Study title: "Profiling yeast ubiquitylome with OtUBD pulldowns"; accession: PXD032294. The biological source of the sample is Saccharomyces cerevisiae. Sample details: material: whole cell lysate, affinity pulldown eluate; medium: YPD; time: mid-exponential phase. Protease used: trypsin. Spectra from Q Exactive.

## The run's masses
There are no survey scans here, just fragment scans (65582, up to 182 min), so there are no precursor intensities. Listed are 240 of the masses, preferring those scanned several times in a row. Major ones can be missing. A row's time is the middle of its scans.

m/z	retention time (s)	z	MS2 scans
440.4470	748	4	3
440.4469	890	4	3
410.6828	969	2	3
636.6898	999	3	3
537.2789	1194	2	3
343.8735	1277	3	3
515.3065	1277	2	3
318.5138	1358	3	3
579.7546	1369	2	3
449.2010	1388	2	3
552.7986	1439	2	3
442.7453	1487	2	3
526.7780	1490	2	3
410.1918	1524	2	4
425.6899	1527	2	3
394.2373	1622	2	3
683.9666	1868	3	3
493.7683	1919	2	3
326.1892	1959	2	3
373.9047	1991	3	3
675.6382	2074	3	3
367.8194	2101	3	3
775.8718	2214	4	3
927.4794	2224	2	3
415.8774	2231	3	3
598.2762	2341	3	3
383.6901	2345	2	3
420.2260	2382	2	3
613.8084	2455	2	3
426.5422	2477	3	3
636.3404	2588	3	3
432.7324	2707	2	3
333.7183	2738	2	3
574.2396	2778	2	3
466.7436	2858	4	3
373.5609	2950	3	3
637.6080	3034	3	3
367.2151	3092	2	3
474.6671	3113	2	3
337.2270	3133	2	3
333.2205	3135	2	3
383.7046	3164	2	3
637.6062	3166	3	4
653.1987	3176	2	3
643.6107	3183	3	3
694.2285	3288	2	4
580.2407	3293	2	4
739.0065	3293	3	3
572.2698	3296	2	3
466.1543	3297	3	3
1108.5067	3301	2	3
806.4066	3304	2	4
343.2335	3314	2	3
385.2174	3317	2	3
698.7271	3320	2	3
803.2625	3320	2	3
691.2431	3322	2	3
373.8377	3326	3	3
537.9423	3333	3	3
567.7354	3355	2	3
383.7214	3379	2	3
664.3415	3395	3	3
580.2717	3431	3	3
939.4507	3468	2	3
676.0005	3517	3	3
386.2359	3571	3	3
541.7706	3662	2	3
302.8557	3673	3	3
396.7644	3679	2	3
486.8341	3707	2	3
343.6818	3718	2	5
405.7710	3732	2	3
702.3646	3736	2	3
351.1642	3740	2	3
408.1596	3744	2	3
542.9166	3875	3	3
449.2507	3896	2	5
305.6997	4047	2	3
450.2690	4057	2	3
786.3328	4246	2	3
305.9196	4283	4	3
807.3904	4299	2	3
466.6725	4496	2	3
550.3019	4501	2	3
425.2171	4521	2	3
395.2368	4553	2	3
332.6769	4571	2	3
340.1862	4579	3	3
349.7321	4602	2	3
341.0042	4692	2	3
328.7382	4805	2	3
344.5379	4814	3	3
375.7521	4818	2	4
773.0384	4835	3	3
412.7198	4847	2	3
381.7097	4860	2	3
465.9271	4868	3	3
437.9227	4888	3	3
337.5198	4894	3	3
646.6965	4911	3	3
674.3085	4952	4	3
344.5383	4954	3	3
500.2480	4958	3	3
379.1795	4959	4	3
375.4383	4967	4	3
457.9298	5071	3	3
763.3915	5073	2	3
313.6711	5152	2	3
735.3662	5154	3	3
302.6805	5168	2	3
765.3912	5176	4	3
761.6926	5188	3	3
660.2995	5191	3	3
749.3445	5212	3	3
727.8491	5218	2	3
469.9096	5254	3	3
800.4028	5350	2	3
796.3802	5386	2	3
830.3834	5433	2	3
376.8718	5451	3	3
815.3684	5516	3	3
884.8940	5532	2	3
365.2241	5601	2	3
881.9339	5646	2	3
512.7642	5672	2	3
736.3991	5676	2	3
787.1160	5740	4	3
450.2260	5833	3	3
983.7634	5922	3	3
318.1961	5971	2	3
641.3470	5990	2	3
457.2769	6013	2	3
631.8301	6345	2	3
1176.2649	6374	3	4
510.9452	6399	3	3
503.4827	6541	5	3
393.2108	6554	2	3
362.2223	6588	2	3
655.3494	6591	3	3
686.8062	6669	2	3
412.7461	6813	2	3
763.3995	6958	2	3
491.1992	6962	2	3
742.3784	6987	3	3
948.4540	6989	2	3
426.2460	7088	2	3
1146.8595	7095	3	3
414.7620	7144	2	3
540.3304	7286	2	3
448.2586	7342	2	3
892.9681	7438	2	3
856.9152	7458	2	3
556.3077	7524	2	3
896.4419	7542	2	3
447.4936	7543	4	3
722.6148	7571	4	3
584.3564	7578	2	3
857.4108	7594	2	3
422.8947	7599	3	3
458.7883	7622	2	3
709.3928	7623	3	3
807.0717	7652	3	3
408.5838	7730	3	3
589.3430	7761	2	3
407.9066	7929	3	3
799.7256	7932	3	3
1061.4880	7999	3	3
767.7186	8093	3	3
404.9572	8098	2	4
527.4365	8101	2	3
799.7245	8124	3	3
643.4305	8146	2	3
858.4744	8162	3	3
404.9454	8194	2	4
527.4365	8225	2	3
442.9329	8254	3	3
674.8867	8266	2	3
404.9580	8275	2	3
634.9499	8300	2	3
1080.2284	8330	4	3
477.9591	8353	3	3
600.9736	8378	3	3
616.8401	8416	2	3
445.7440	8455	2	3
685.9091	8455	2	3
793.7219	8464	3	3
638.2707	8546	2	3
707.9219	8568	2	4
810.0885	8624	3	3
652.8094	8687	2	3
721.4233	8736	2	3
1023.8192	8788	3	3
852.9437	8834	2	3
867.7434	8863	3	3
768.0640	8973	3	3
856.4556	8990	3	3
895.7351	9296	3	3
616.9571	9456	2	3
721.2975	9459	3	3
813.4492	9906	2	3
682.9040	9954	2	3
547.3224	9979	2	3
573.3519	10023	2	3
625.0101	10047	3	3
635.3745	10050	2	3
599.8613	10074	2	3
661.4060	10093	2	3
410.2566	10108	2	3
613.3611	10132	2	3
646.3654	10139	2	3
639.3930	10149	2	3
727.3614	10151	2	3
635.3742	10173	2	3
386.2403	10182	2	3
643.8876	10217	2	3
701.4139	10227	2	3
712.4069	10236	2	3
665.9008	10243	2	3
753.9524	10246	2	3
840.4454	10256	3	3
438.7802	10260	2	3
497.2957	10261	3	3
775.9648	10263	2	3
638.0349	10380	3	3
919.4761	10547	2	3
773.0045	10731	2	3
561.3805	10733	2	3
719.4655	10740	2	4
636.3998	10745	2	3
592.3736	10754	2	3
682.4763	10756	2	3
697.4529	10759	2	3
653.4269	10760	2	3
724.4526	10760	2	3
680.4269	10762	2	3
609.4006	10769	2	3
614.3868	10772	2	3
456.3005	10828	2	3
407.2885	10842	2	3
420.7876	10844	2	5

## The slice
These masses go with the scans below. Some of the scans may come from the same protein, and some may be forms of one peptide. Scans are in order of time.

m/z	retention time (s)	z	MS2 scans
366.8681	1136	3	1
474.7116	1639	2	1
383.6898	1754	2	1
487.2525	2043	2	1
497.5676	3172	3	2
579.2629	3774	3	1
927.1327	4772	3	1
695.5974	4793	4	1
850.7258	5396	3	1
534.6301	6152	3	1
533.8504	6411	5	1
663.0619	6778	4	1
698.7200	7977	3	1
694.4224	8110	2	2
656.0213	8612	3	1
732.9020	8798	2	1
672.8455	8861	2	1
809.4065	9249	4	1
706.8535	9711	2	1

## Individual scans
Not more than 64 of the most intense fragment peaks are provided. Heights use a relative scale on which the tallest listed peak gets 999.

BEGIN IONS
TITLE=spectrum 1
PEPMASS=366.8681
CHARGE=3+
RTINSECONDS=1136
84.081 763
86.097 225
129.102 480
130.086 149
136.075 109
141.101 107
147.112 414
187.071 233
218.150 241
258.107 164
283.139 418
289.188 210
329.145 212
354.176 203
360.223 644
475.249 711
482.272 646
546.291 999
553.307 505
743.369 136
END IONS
Annotation:
| m/z | ion |
|---|---|
| 147.112 | y1 +K |
| 218.150 | y2 +A |
| 289.188 | y3 +A |
| 360.223 | y4 +A |
| 475.249 | y5 +D |
| 546.291 | y6 +A |
| 482.272 | b6 |
| 553.307 | b7 +A |
| 129.102 | y1-H2O |
| 130.086 | y1-NH3 |
| 187.071 | internal AD |
| 258.107 | internal AAD |
| 283.139 | internal PAGG |
| 329.145 | internal AADA |
| 354.176 | internal PAGGA |
| 84.081 | immonium K-NH3 |
Best hit: KAPAGGAADAAAK
Match confidence: 0.99
Protein: tRNA-aminoacylation cofactor ARC1 (ARC1, P46672)

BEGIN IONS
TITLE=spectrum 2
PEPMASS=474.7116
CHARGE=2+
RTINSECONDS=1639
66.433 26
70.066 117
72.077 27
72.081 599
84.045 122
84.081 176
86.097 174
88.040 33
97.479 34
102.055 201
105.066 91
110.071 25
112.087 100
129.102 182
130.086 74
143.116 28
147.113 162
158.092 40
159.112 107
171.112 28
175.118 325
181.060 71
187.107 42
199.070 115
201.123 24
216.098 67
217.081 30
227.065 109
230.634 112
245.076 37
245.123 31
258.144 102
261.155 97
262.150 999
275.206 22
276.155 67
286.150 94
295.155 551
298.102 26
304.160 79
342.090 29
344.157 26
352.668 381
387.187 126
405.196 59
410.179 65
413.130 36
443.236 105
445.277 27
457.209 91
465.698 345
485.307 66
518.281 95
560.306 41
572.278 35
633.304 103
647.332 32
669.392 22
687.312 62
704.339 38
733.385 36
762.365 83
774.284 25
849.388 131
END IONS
Annotation:
| m/z | ion |
|---|---|
| 147.113 | y1 +K |
| 276.155 | y2 +E |
| 405.196 | y3 +E |
| 518.281 | y4 +I |
| 633.304 | y5 +D |
| 704.339 | y6 +A |
| 245.076 | b2 +ED |
| 129.102 | y1-H2O |
| 130.086 | y1-NH3 |
| 258.144 | y2-H2O |
| 387.187 | y3-H2O |
| 687.312 | y6-NH3 |
| 227.065 | b2-H2O |
| 298.102 | b3-H2O |
| 413.130 | b4-H2O |
| 102.055 | a1 |
| 217.081 | a2 |
| 84.045 | immonium E-H2O |
| 84.081 | immonium K-NH3 |
| 86.097 | immonium L/I |
| 88.040 | immonium D |
Best hit: EDADIEEK
Match confidence: 0.99
Protein: Arginine permease CAN1 (CAN1, P04817)

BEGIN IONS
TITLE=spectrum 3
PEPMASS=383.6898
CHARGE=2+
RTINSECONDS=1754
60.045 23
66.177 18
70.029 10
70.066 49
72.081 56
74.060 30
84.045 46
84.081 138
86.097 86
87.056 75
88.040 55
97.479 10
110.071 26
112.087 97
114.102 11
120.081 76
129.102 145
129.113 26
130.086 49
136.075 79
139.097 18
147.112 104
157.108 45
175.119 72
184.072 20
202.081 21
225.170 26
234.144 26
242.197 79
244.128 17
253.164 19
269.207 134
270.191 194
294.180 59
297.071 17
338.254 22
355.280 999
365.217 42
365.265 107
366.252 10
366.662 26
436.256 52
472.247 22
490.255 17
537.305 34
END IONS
Annotation:
| m/z | ion |
|---|---|
| 147.112 | y1 +K |
| 294.180 | y2 +F |
| 365.217 | y3 +A |
| 436.256 | y4 +A |
| 537.305 | y5 +T |
| 129.102 | y1-H2O |
| 130.086 | y1-NH3 |
| 87.056 | a1 |
| 202.081 | a2 |
| 74.060 | immonium T |
| 84.081 | immonium K-NH3 |
| 88.040 | immonium D |
| 120.081 | immonium F |
Best hit: NDTAAFK
Match confidence: 0.99
Protein: Exosome complex component RRP40 (RRP40, Q08285)

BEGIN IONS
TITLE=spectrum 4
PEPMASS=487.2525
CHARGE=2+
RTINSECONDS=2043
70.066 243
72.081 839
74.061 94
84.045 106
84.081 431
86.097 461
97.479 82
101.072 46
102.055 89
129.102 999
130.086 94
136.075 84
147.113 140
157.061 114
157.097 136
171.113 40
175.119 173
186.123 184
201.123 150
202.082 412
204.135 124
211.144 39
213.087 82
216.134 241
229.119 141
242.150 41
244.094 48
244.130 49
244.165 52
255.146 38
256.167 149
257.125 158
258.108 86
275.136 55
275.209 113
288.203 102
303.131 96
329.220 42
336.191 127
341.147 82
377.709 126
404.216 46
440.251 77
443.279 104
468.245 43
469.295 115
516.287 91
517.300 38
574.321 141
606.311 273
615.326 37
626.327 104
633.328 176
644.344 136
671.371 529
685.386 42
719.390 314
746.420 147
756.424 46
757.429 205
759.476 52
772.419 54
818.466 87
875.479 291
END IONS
Annotation:
| m/z | ion |
|---|---|
| 147.113 | y1 +K |
| 204.135 | y2 +G |
| 404.216 | y4 +AE |
| 517.300 | y5 +L |
| 574.321 | y6 +G |
| 671.371 | y7 +P |
| 336.191 | y7²⁺ |
| 772.419 | y8 +T |
| 202.082 | b2 +SN |
| 303.131 | b3 +T |
| 129.102 | y1-H2O |
| 130.086 | y1-NH3 |
| 186.123 | y2-H2O |
| 377.709 | y8-H2O²⁺ |
| 275.136 | a3 |
| 242.150 | internal GLA |
| 258.108 | internal AEG |
| 468.245 | internal PGLAE |
| 70.066 | immonium P |
| 74.061 | immonium T |
| 84.045 | immonium E-H2O |
| 84.081 | immonium K-NH3 |
| 86.097 | immonium L/I |
| 102.055 | immonium E |
Best hit: SNTPGLAEGK
Match confidence: 0.99
Protein: PHO85 cyclin-10 (PCL10, P53124)
Likely also present: VGVLSEDKK, 2+, precursor 487.78. Ions: b2 157.097, b3 256.167, y2 275.209, y5 606.311, y7 818.466, y8 875.479

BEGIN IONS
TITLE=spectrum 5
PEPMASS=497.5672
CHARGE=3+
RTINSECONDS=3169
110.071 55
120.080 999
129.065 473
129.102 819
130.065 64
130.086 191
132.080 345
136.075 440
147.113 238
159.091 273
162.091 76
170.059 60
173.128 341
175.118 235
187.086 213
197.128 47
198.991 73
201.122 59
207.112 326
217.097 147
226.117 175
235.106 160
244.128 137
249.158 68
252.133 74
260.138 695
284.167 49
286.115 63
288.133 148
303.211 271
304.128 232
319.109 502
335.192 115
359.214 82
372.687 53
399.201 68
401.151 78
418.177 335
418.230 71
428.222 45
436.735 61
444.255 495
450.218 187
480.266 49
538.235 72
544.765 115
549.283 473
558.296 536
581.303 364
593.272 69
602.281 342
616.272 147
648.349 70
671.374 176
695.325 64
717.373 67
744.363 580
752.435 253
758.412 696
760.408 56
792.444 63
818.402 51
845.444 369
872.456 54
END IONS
Annotation:
| m/z | ion |
|---|---|
| 147.113 | y1 +K |
| 303.211 | y2 +R |
| 418.230 | y3 +D |
| 581.303 | y4 +Y |
| 744.363 | y5 +Y |
| 372.687 | y5²⁺ |
| 872.456 | y6 +K |
| 436.735 | y6²⁺ |
| 544.765 | y8²⁺ +TD |
| 602.281 | y9²⁺ +D |
| 695.325 | y10²⁺ +W |
| 288.133 | b2 +TW |
| 129.102 | y1-H2O |
| 130.086 | y1-NH3 |
| 428.222 | y6-NH3²⁺ |
| 593.272 | y9-H2O²⁺ |
| 260.138 | a2 |
| 136.075 | immonium Y |
| 159.091 | immonium W |
Best hit: TWDTDKYYDRK
Match confidence: 0.99
Protein: Transposon Ty1-LR3 Gag-Pol polyprotein (TY1B-LR3, P0C2I6) (or a close relative)

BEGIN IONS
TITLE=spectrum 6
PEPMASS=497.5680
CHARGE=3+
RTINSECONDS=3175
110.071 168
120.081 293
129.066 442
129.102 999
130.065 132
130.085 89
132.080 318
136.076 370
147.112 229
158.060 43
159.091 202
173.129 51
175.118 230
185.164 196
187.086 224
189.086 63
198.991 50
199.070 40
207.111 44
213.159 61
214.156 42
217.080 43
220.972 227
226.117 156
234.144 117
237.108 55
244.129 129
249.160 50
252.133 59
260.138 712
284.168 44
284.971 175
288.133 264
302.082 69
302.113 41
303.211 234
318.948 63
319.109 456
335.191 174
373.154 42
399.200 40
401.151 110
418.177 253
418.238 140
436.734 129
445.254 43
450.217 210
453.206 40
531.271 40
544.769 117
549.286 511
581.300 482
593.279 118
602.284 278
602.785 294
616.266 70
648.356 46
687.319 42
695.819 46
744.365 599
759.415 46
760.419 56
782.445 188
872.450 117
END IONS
The same precursor as scan 5 and at about the same time. The peaks in common include scan 5's y2, y3, y4, y5, y6, y6²⁺, y8²⁺ and y9²⁺.
Annotation:
| m/z | ion |
|---|---|
| 147.112 | y1 +K |
| 303.211 | y2 +R |
| 418.238 | y3 +D |
| 581.300 | y4 +Y |
| 744.365 | y5 +Y |
| 872.450 | y6 +K |
| 436.734 | y6²⁺ |
| 544.769 | y8²⁺ +TD |
| 602.284 | y9²⁺ +D |
| 288.133 | b2 +TW |
| 129.102 | y1-H2O |
| 130.085 | y1-NH3 |
| 593.279 | y9-H2O²⁺ |
| 260.138 | a2 |
| 136.076 | immonium Y |
| 159.091 | immonium W |
| 602.785 | y9²⁺ iso1 |
Best hit: TWDTDKYYDRK
Match confidence: 0.99
Protein: Transposon Ty1-LR3 Gag-Pol polyprotein (TY1B-LR3, P0C2I6) (or a close relative)

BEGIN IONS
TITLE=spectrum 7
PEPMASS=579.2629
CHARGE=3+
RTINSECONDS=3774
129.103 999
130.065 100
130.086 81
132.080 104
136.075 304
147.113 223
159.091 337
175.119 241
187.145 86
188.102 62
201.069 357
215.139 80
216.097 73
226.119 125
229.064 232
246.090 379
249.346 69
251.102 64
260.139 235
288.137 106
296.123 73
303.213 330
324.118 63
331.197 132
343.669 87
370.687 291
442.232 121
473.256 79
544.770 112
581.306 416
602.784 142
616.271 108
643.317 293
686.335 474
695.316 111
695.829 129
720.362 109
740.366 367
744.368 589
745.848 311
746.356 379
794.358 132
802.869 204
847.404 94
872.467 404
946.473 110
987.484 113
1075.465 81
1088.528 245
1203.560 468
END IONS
Against scan 6, this peptide measures about 245.08 Da heavier. The peaks in common include scan 6's y1, y2, y4, y5, y6 and y8²⁺.
Annotation:
| m/z | ion |
|---|---|
| 147.113 | y1 +K |
| 303.213 | y2 +R |
| 581.306 | y4 +YD |
| 744.368 | y5 +Y |
| 872.467 | y6 +K |
| 987.484 | y7 +D |
| 1088.528 | y8 +T |
| 544.770 | y8²⁺ |
| 1203.560 | y9 +D |
| 695.316 | y10²⁺ +W |
| 745.848 | y11²⁺ +T |
| 802.869 | y12²⁺ +N |
| 246.090 | b2 +MN |
| 129.103 | y1-H2O |
| 130.086 | y1-NH3 |
| 794.358 | y12-NH3²⁺ |
| 229.064 | b2-NH3 |
| 188.102 | internal NT-CO |
| 216.097 | internal NT |
| 136.075 | immonium Y |
| 159.091 | immonium W |
| 746.356 | y11²⁺ iso1 |
Best hit: MNTWDTDKYYDRK
Match confidence: 0.99
Protein: Transposon Ty1-LR3 Gag-Pol polyprotein (TY1B-LR3, P0C2I6) (or a close relative)

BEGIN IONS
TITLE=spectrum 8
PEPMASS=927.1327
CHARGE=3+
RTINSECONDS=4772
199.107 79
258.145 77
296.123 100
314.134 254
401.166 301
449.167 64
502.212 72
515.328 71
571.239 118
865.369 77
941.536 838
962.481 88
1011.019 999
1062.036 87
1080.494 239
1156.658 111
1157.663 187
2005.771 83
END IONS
Annotation:
| m/z | ion |
|---|---|
| 515.328 | y4 |
| 941.536 | y8 |
| 1156.658 | y10 +SK |
| 962.481 | y17²⁺ |
| 1011.019 | y18²⁺ +P |
| 258.145 | b3 +AVS |
| 199.107 | internal PT |
| 296.123 | internal PTD-H2O |
| 314.134 | internal PTD |
| 401.166 | internal SPTD |
| 502.212 | internal PTDST |
Best hit: AVSPTDSTPPSTHTEDSKPISEINLR
Match confidence: 0.60
Protein: Transposon Ty1-LR3 Gag-Pol polyprotein (TY1B-LR3, P0C2I6) (or a close relative), if the peptide is right

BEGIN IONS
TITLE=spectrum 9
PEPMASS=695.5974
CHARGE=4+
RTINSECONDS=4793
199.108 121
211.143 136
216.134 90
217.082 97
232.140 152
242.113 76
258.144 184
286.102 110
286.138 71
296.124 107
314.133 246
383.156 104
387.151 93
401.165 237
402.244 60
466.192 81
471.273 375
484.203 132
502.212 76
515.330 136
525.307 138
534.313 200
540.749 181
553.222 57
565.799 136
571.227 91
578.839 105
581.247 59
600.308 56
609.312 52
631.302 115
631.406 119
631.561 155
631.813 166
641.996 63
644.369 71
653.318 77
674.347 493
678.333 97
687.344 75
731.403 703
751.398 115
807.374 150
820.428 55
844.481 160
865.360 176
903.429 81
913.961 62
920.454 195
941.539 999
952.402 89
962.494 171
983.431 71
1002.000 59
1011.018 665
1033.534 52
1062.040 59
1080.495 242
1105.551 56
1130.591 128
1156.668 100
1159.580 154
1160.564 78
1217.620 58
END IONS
Annotation:
| m/z | ion |
|---|---|
| 402.244 | y3 +NLR |
| 515.330 | y4 +I |
| 644.369 | y5 +E |
| 731.403 | y6 +S |
| 844.481 | y7 +I |
| 941.539 | y8 +P |
| 471.273 | y8²⁺ |
| 1156.668 | y10 +SK |
| 578.839 | y10²⁺ |
| 751.398 | y13²⁺ +TED |
| 913.961 | y16²⁺ +STH |
| 962.494 | y17²⁺ +P |
| 641.996 | y17³⁺ |
| 1011.018 | y18²⁺ +P |
| 674.347 | y18³⁺ |
| 258.144 | b3 +AVS |
| 1002.000 | y18-H2O²⁺ |
| 199.108 | internal PT |
| 211.143 | internal PI |
| 216.134 | internal SK |
| 217.082 | internal TD |
| 286.138 | internal SPT |
| 296.124 | internal PTD-H2O |
| 314.133 | internal PTD |
| 401.165 | internal SPTD |
| 502.212 | internal PTDST |
Best hit: AVSPTDSTPPSTHTEDSKPISEINLR
Match confidence: 0.90
Protein: Transposon Ty1-LR3 Gag-Pol polyprotein (TY1B-LR3, P0C2I6) (or a close relative)

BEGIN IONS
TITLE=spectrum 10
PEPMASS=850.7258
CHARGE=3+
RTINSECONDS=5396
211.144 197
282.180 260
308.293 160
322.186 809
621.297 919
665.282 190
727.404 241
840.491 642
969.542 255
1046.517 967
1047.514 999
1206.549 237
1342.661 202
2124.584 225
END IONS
Annotation:
| m/z | ion |
|---|---|
| 322.186 | y2 +FR |
| 621.297 | y5 +PSD |
| 727.404 | b6 |
| 840.491 | b7 +L |
| 969.542 | b8 +E |
| 1342.661 | b11 +EED |
Best hit: LRQESLLEEEDENNTEPSDFR
Match confidence: 0.90
Protein: Centromere DNA-binding protein complex CBF3 subunit B (CEP3, P40969)

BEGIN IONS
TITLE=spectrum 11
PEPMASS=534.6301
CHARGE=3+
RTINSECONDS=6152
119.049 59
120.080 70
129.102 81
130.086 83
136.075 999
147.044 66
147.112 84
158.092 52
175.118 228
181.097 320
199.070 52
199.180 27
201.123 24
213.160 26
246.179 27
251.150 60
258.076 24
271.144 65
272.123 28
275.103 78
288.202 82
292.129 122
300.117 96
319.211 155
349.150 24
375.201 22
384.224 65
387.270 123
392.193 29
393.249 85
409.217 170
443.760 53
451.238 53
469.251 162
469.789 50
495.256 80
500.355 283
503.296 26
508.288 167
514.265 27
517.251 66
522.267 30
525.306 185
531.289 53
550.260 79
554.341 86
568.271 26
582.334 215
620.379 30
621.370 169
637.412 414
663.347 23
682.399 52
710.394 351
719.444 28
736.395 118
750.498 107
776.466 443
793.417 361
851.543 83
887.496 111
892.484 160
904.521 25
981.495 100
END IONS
Annotation:
| m/z | ion |
|---|---|
| 175.118 | y1 +R |
| 409.217 | y3 +YA |
| 508.288 | y4 +V |
| 621.370 | y5 +L |
| 736.395 | y6 +D |
| 793.417 | y7 +G |
| 892.484 | y8 +V |
| 469.251 | b4 |
| 582.334 | b5 +L |
| 710.394 | b6 +Q |
| 158.092 | y1-NH3 |
| 392.193 | y3-NH3 |
| 451.238 | b4-H2O |
| 554.341 | a5 |
| 682.399 | a6 |
| 213.160 | internal LV |
| 272.123 | internal VGD |
| 136.075 | immonium Y |
Best hit: NRPTLQVGDLVYAR
Match confidence: 0.99
Protein: Exosome complex component RRP40 (RRP40, Q08285)

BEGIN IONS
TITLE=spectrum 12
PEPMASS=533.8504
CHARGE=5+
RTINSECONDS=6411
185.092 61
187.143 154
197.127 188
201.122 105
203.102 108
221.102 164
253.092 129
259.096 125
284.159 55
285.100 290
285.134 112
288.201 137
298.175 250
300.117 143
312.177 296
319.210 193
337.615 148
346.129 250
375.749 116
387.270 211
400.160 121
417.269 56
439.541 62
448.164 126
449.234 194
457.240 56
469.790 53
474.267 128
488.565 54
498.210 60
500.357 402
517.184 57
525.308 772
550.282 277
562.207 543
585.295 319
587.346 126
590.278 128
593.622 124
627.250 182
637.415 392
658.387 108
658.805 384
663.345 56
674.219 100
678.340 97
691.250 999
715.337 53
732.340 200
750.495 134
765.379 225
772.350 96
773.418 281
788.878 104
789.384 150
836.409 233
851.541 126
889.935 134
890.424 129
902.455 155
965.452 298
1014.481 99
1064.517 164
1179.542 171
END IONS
Annotation:
| m/z | ion |
|---|---|
| 312.177 | y2 +HR |
| 449.234 | y3 +H |
| 550.282 | y4 +T |
| 678.340 | y5 +Q |
| 765.379 | y6 +S |
| 836.409 | y7 +A |
| 965.452 | y8 +E |
| 1064.517 | y9 +V |
| 1179.542 | y10 +D |
| 590.278 | y10²⁺ |
| 658.805 | y11²⁺ +H |
| 439.541 | y11³⁺ |
| 732.340 | y12²⁺ +F |
| 488.565 | y12³⁺ |
| 788.878 | y13²⁺ +L |
| 889.935 | y15²⁺ +TT |
| 593.622 | y15³⁺ |
| 285.100 | b2 +HM[Oxidation] |
| 448.164 | b3 +Y |
| 562.207 | b4 +N |
| 691.250 | b5 +E |
| 346.129 | b5²⁺ |
| 221.102 | b2-CH4SO |
| 498.210 | b4-CH4SO |
| 627.250 | b5-CH4SO |
| 674.219 | b5-NH3 |
| 337.615 | b5-NH3²⁺ |
| 185.092 | internal TT-H2O |
| 197.127 | internal PV |
| 201.122 | internal VT |
| 203.102 | internal TT |
| 253.092 | internal HD |
| 285.134 | internal FH |
| 298.175 | internal PVT |
| 400.160 | internal FHD |
| 789.384 | y13²⁺ iso1 |
Best hit: HM[Oxidation]YNEPVTTLFHDVEASQTHHR
Match confidence: 0.99
Protein: Arginine permease CAN1 (CAN1, P04817)
Likely also present: NKLNDLEDALQQAK, 3+, precursor 533.95. Ions: y4 474.267, b5 585.295, y5 587.346, y6 658.387, y7 773.418, y8 902.455

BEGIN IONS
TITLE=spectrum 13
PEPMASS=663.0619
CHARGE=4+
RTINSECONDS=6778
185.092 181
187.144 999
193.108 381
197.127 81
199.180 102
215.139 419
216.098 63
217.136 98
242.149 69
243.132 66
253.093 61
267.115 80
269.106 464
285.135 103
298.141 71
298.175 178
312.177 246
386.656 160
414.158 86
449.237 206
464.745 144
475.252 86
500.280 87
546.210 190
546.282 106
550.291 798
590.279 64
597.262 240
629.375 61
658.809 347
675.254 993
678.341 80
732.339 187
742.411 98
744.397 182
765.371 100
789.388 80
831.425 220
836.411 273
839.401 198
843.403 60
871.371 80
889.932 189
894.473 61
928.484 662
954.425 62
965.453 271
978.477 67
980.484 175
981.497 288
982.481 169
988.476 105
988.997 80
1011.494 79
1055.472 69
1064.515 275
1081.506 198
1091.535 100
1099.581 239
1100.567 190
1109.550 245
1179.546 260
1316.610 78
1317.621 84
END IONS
Against scan 12, the neutral mass is about 16.00 Da lighter. Shared peaks include that scan's y7, y8, y9, y10, y10²⁺, y11²⁺, y12²⁺ and y15²⁺. Shifted by that mass: scan 12's b2 to 269.106, b4 to 546.210, b5 to 675.254.
Annotation:
| m/z | ion |
|---|---|
| 312.177 | y2 +HR |
| 449.237 | y3 +H |
| 550.291 | y4 +T |
| 678.341 | y5 +Q |
| 765.371 | y6 +S |
| 836.411 | y7 +A |
| 965.453 | y8 +E |
| 1064.515 | y9 +V |
| 1179.546 | y10 +D |
| 590.279 | y10²⁺ |
| 1316.610 | y11 +H |
| 658.809 | y11²⁺ |
| 732.339 | y12²⁺ +F |
| 839.401 | y14²⁺ +TL |
| 889.932 | y15²⁺ +T |
| 1109.550 | y19²⁺ |
| 269.106 | b2 +HM |
| 546.210 | b4 +YN |
| 675.254 | b5 +E |
| 386.656 | b6²⁺ +P |
| 871.371 | b7 +V |
| 414.158 | b3-H2O |
| 954.425 | b8-H2O |
| 1055.472 | b9-H2O |
| 187.144 | internal TL-CO |
| 197.127 | internal PV |
| 215.139 | internal TL |
| 216.098 | internal SQ |
| 253.093 | internal HD |
| 285.135 | internal FH |
| 298.175 | internal PVT |
| 1317.621 | y11 iso1 |
Best hit: HMYNEPVTTLFHDVEASQTHHR
Match confidence: 0.99
Protein: Arginine permease CAN1 (CAN1, P04817)

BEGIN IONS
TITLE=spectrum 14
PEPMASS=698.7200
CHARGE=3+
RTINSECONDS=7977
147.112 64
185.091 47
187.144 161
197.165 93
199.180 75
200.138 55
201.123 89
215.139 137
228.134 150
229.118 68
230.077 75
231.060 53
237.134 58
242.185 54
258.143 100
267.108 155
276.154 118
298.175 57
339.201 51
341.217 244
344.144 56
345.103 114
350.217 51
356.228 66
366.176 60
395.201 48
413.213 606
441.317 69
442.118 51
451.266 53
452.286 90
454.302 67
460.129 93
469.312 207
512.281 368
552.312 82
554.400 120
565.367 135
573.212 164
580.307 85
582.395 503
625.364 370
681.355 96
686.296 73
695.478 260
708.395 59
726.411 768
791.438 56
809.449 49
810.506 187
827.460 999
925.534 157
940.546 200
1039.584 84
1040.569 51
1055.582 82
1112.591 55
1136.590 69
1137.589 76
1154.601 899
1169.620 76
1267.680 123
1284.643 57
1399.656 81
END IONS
Annotation:
| m/z | ion |
|---|---|
| 147.112 | y1 +K |
| 276.154 | y2 +E |
| 413.213 | y3 +H |
| 512.281 | y4 +V |
| 625.364 | y5 +L |
| 726.411 | y6 +T |
| 827.460 | y7 +T |
| 940.546 | y8 +L |
| 1112.591 | y10 +GD |
| 1169.620 | y11 +G |
| 1284.643 | y12 +D |
| 1399.656 | y13 +D |
| 580.307 | y16³⁺ +LIL |
| 242.185 | b2 +KL |
| 356.228 | b3 +N |
| 469.312 | b4 +L |
| 582.395 | b5 +I |
| 695.478 | b6 +L |
| 810.506 | b7 +D |
| 925.534 | b8 +D |
| 1039.584 | b10 +GG |
| 1154.601 | b11 +D |
| 1267.680 | b12 +L |
| 258.143 | y2-H2O |
| 395.201 | y3-H2O |
| 708.395 | y6-H2O |
| 809.449 | y7-H2O |
| 339.201 | b3-NH3 |
| 452.286 | b4-NH3 |
| 565.367 | b5-NH3 |
| 1136.590 | b11-H2O |
| 441.317 | a4 |
| 554.400 | a5 |
| 187.144 | internal LT-CO |
| 200.138 | internal LN-CO |
| 201.123 | internal LD-CO |
| 215.139 | internal LT |
| 228.134 | internal LN |
| 229.118 | internal LD |
| 230.077 | internal DGG |
| 231.060 | internal DD |
| 237.134 | internal VH |
| 267.108 | internal HE |
| 341.217 | internal LNL |
| 344.144 | internal LDD |
| 345.103 | internal DDGG |
| 350.217 | internal LVH |
| 366.176 | internal VHE |
| 451.266 | internal TLVH |
| 454.302 | internal LNLI |
| 1137.589 | b11-H2O iso1 |
Best hit: KLNLILDDGGDLTTLVHEK
Match confidence: 0.99
Protein: Adenosylhomocysteinase (SAH1, P39954)

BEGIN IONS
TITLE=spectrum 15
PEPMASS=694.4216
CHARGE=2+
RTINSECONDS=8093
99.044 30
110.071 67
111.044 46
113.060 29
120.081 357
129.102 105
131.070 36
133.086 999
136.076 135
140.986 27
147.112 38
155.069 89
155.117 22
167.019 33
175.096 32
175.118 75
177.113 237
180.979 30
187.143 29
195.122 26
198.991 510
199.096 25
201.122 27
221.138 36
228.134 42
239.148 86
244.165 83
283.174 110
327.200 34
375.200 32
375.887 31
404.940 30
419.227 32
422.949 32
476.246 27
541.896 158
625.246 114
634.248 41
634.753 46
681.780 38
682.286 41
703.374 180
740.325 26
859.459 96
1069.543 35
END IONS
Annotation: -
Best hit: unassigned

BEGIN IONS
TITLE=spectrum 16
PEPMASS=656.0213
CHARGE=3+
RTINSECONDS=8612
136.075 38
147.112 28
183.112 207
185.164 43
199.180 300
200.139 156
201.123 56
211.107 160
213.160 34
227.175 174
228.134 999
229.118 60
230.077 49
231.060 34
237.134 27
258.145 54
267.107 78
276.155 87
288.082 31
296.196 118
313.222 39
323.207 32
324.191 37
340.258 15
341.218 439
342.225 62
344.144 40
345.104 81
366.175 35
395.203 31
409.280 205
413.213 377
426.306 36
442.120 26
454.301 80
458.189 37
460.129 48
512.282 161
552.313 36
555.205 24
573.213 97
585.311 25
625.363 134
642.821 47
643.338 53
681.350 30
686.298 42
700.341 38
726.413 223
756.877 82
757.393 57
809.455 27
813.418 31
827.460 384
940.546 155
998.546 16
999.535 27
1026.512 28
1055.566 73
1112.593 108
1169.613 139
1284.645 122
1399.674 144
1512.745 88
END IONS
Compared with scan 14, this peptide measures about 128.10 Da lighter. Recurring here: scan 14's y5, y6, y7, y8, y10, y11, y12 and y13. Moved by the same mass: scan 14's b3 to 228.134 (b2 here), b4 to 341.218 (b3 here), b5 to 454.301 (b4 here), b11 to 1026.512 (b10 here).
Annotation:
| m/z | ion |
|---|---|
| 147.112 | y1 +K |
| 276.155 | y2 +E |
| 413.213 | y3 +H |
| 512.282 | y4 +V |
| 625.363 | y5 +L |
| 726.413 | y6 +T |
| 827.460 | y7 +T |
| 940.546 | y8 +L |
| 1055.566 | y9 +D |
| 1112.593 | y10 +G |
| 1169.613 | y11 +G |
| 585.311 | y11²⁺ |
| 1284.645 | y12 +D |
| 642.821 | y12²⁺ |
| 1399.674 | y13 +D |
| 700.341 | y13²⁺ |
| 1512.745 | y14 +L |
| 756.877 | y14²⁺ |
| 813.418 | y15²⁺ +I |
| 228.134 | b2 +LN |
| 341.218 | b3 +L |
| 454.301 | b4 +I |
| 1026.512 | b10 |
| 258.145 | y2-H2O |
| 395.203 | y3-H2O |
| 809.455 | y7-H2O |
| 211.107 | b2-NH3 |
| 323.207 | b3-H2O |
| 324.191 | b3-NH3 |
| 200.139 | a2 |
| 313.222 | a3 |
| 426.306 | a4 |
| 185.164 | internal LV-CO |
| 199.180 | internal LI-CO |
| 201.123 | internal LD-CO |
| 213.160 | internal LV |
| 227.175 | internal LI |
| 229.118 | internal LD |
| 230.077 | internal DGG |
| 231.060 | internal DD |
| 237.134 | internal VH |
| 267.107 | internal HE |
| 288.082 | internal DDG |
| 340.258 | internal LIL |
| 344.144 | internal LDD |
| 345.104 | internal DDGG |
| 366.175 | internal VHE |
Best hit: LNLILDDGGDLTTLVHEK
Match confidence: 0.99
Protein: Adenosylhomocysteinase (SAH1, P39954)

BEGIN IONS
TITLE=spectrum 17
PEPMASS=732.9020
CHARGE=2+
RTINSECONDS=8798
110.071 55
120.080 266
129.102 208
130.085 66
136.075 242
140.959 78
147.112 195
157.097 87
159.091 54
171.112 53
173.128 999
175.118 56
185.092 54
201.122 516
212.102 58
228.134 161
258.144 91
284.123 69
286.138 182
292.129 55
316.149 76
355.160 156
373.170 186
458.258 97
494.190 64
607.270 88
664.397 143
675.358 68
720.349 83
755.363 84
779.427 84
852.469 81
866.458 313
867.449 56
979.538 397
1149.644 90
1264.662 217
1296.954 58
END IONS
Annotation:
| m/z | ion |
|---|---|
| 147.112 | y1 +K |
| 664.397 | y5 |
| 779.427 | y6 +D |
| 866.458 | y7 +S |
| 979.538 | y8 +L |
| 1149.644 | y10 +GI |
| 1264.662 | y11 +D |
| 201.122 | b2 +SI |
| 316.149 | b3 +D |
| 373.170 | b4 +G |
| 129.102 | y1-H2O |
| 130.085 | y1-NH3 |
| 355.160 | b4-H2O |
| 173.128 | a2 |
| 171.112 | internal GI |
| 286.138 | internal IDG |
| 292.129 | internal YQ |
| 136.075 | immonium Y |
Best hit: SIDGILSDYQILK
Match confidence: 0.99
Protein: Dynein heavy chain, cytoplasmic (DYN1, P36022)

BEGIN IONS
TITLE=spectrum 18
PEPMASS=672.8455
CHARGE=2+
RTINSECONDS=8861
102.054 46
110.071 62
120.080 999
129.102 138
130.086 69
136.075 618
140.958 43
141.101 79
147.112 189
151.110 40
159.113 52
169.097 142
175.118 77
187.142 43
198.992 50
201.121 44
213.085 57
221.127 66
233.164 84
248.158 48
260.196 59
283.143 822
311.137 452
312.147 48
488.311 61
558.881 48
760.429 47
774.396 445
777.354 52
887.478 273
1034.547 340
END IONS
Annotation:
| m/z | ion |
|---|---|
| 147.112 | y1 +K |
| 260.196 | y2 +L |
| 488.311 | y4 +DL |
| 774.396 | y7 +GND |
| 887.478 | y8 +L |
| 1034.547 | y9 +F |
| 311.137 | b2 +FY |
| 129.102 | y1-H2O |
| 130.086 | y1-NH3 |
| 283.143 | a2 |
| 120.080 | immonium F |
| 136.075 | immonium Y |
Best hit: FYFLGNDDLLK
Match confidence: 0.99
Protein: Dynein heavy chain, cytoplasmic (DYN1, P36022)

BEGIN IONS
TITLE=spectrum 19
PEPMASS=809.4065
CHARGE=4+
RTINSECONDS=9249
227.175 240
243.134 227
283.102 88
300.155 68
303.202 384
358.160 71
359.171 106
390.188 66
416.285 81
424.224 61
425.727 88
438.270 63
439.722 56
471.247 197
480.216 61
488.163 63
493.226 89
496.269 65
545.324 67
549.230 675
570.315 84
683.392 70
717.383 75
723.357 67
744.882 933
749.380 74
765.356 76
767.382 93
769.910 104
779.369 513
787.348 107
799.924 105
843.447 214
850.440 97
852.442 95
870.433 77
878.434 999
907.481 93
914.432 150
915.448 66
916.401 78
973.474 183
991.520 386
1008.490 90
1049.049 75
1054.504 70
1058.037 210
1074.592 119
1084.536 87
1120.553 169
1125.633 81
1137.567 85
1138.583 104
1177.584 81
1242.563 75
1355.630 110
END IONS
Annotation: -
Best hit: no peptide assigned

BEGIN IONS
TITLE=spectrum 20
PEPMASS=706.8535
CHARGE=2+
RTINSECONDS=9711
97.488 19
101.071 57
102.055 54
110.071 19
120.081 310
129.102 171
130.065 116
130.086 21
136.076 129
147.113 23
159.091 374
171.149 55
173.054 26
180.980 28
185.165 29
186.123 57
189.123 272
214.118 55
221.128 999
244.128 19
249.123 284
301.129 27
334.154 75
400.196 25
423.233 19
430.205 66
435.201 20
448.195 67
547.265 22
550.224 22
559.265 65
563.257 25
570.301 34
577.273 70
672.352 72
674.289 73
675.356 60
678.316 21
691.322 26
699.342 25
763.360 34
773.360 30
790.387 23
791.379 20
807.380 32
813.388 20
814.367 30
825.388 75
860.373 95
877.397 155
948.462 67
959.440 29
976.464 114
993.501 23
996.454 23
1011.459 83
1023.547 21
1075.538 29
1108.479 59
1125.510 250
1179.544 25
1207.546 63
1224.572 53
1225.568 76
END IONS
Annotation:
| m/z | ion |
|---|---|
| 189.123 | y2 +VA |
| 249.123 | b2 +TF |
| 435.201 | b3 +W |
| 550.224 | b4 +D |
| 678.316 | b5 +K |
| 825.388 | b6 +F |
| 1011.459 | b7 +W |
| 1125.510 | b8 +N |
| 563.257 | b8²⁺ |
| 1224.572 | b9 +V |
| 807.380 | b6-H2O |
| 1108.479 | b8-NH3 |
| 1207.546 | b9-NH3 |
| 221.128 | a2 |
| 186.123 | internal NV-CO |
| 214.118 | internal NV |
| 244.128 | internal DK |
| 301.129 | internal WN |
| 334.154 | internal FW |
| 400.196 | internal WNV |
| 430.205 | internal WDK |
| 448.195 | internal FWN |
| 547.265 | internal FWNV |
| 577.273 | internal FWDK |
| 120.081 | immonium F |
| 159.091 | immonium W |
| 1225.568 | b9 iso1 |
Best hit: TFWDKFWNVVA
Match confidence: 0.99
Protein: Arginine permease CAN1 (CAN1, P04817)

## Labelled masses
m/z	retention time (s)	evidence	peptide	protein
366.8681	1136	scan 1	KAPAGGAADAAAK	ARC1
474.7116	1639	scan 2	EDADIEEK	CAN1
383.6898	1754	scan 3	NDTAAFK	RRP40
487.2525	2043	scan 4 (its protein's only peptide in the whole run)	SNTPGLAEGK	PCL10 (rests on one peptide)
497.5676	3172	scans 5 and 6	TWDTDKYYDRK	TY1B-LR3 (or a close relative)
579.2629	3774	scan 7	MNTWDTDKYYDRK	TY1B-LR3 (or a close relative)
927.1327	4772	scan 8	AVSPTDSTPPSTHTEDSKPISEINLR (uncertain)	TY1B-LR3 (or a close relative), if the peptide is right
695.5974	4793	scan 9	AVSPTDSTPPSTHTEDSKPISEINLR	TY1B-LR3 (or a close relative)
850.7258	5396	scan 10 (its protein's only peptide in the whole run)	LRQESLLEEEDENNTEPSDFR	CEP3 (rests on one peptide)
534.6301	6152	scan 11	NRPTLQVGDLVYAR	RRP40
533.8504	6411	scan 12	HM[Oxidation]YNEPVTTLFHDVEASQTHHR	CAN1
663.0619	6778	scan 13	HMYNEPVTTLFHDVEASQTHHR	CAN1
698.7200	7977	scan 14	KLNLILDDGGDLTTLVHEK	SAH1
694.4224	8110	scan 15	not assigned	-
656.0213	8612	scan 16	LNLILDDGGDLTTLVHEK	SAH1
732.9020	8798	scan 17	SIDGILSDYQILK	DYN1
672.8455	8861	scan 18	FYFLGNDDLLK	DYN1
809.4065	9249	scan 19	not assigned	-
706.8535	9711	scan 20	TFWDKFWNVVA	CAN1

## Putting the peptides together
- Scans 2, 12, 13 and 20: 3 peptides of Arginine permease CAN1 (CAN1, P04817). These scans cover residues 6-35 and 580-590 of its 590 residues.
- Scans 3 and 11: 2 peptides of Exosome complex component RRP40 (RRP40, Q08285). These scans cover residues 109-122 and 218-224 of its 240 residues.
- Scans 5, 6, 7 and 9: 3 peptides of Transposon Ty1-LR3 Gag-Pol polyprotein (TY1B-LR3, P0C2I6). These scans cover residues 958-983 and 1264-1276 of its 1755 residues. Each could also come from a close relative. Scan 8 may belong here too.
- Scans 14 and 16: 2 peptides of Adenosylhomocysteinase (SAH1, P39954). These scans cover residues 127-145 of its 449 residues.
- Scans 17 and 18: 2 peptides of Dynein heavy chain, cytoplasmic (DYN1, P36022). These scans cover residues 783-795 and 1537-1547 of its 4092 residues.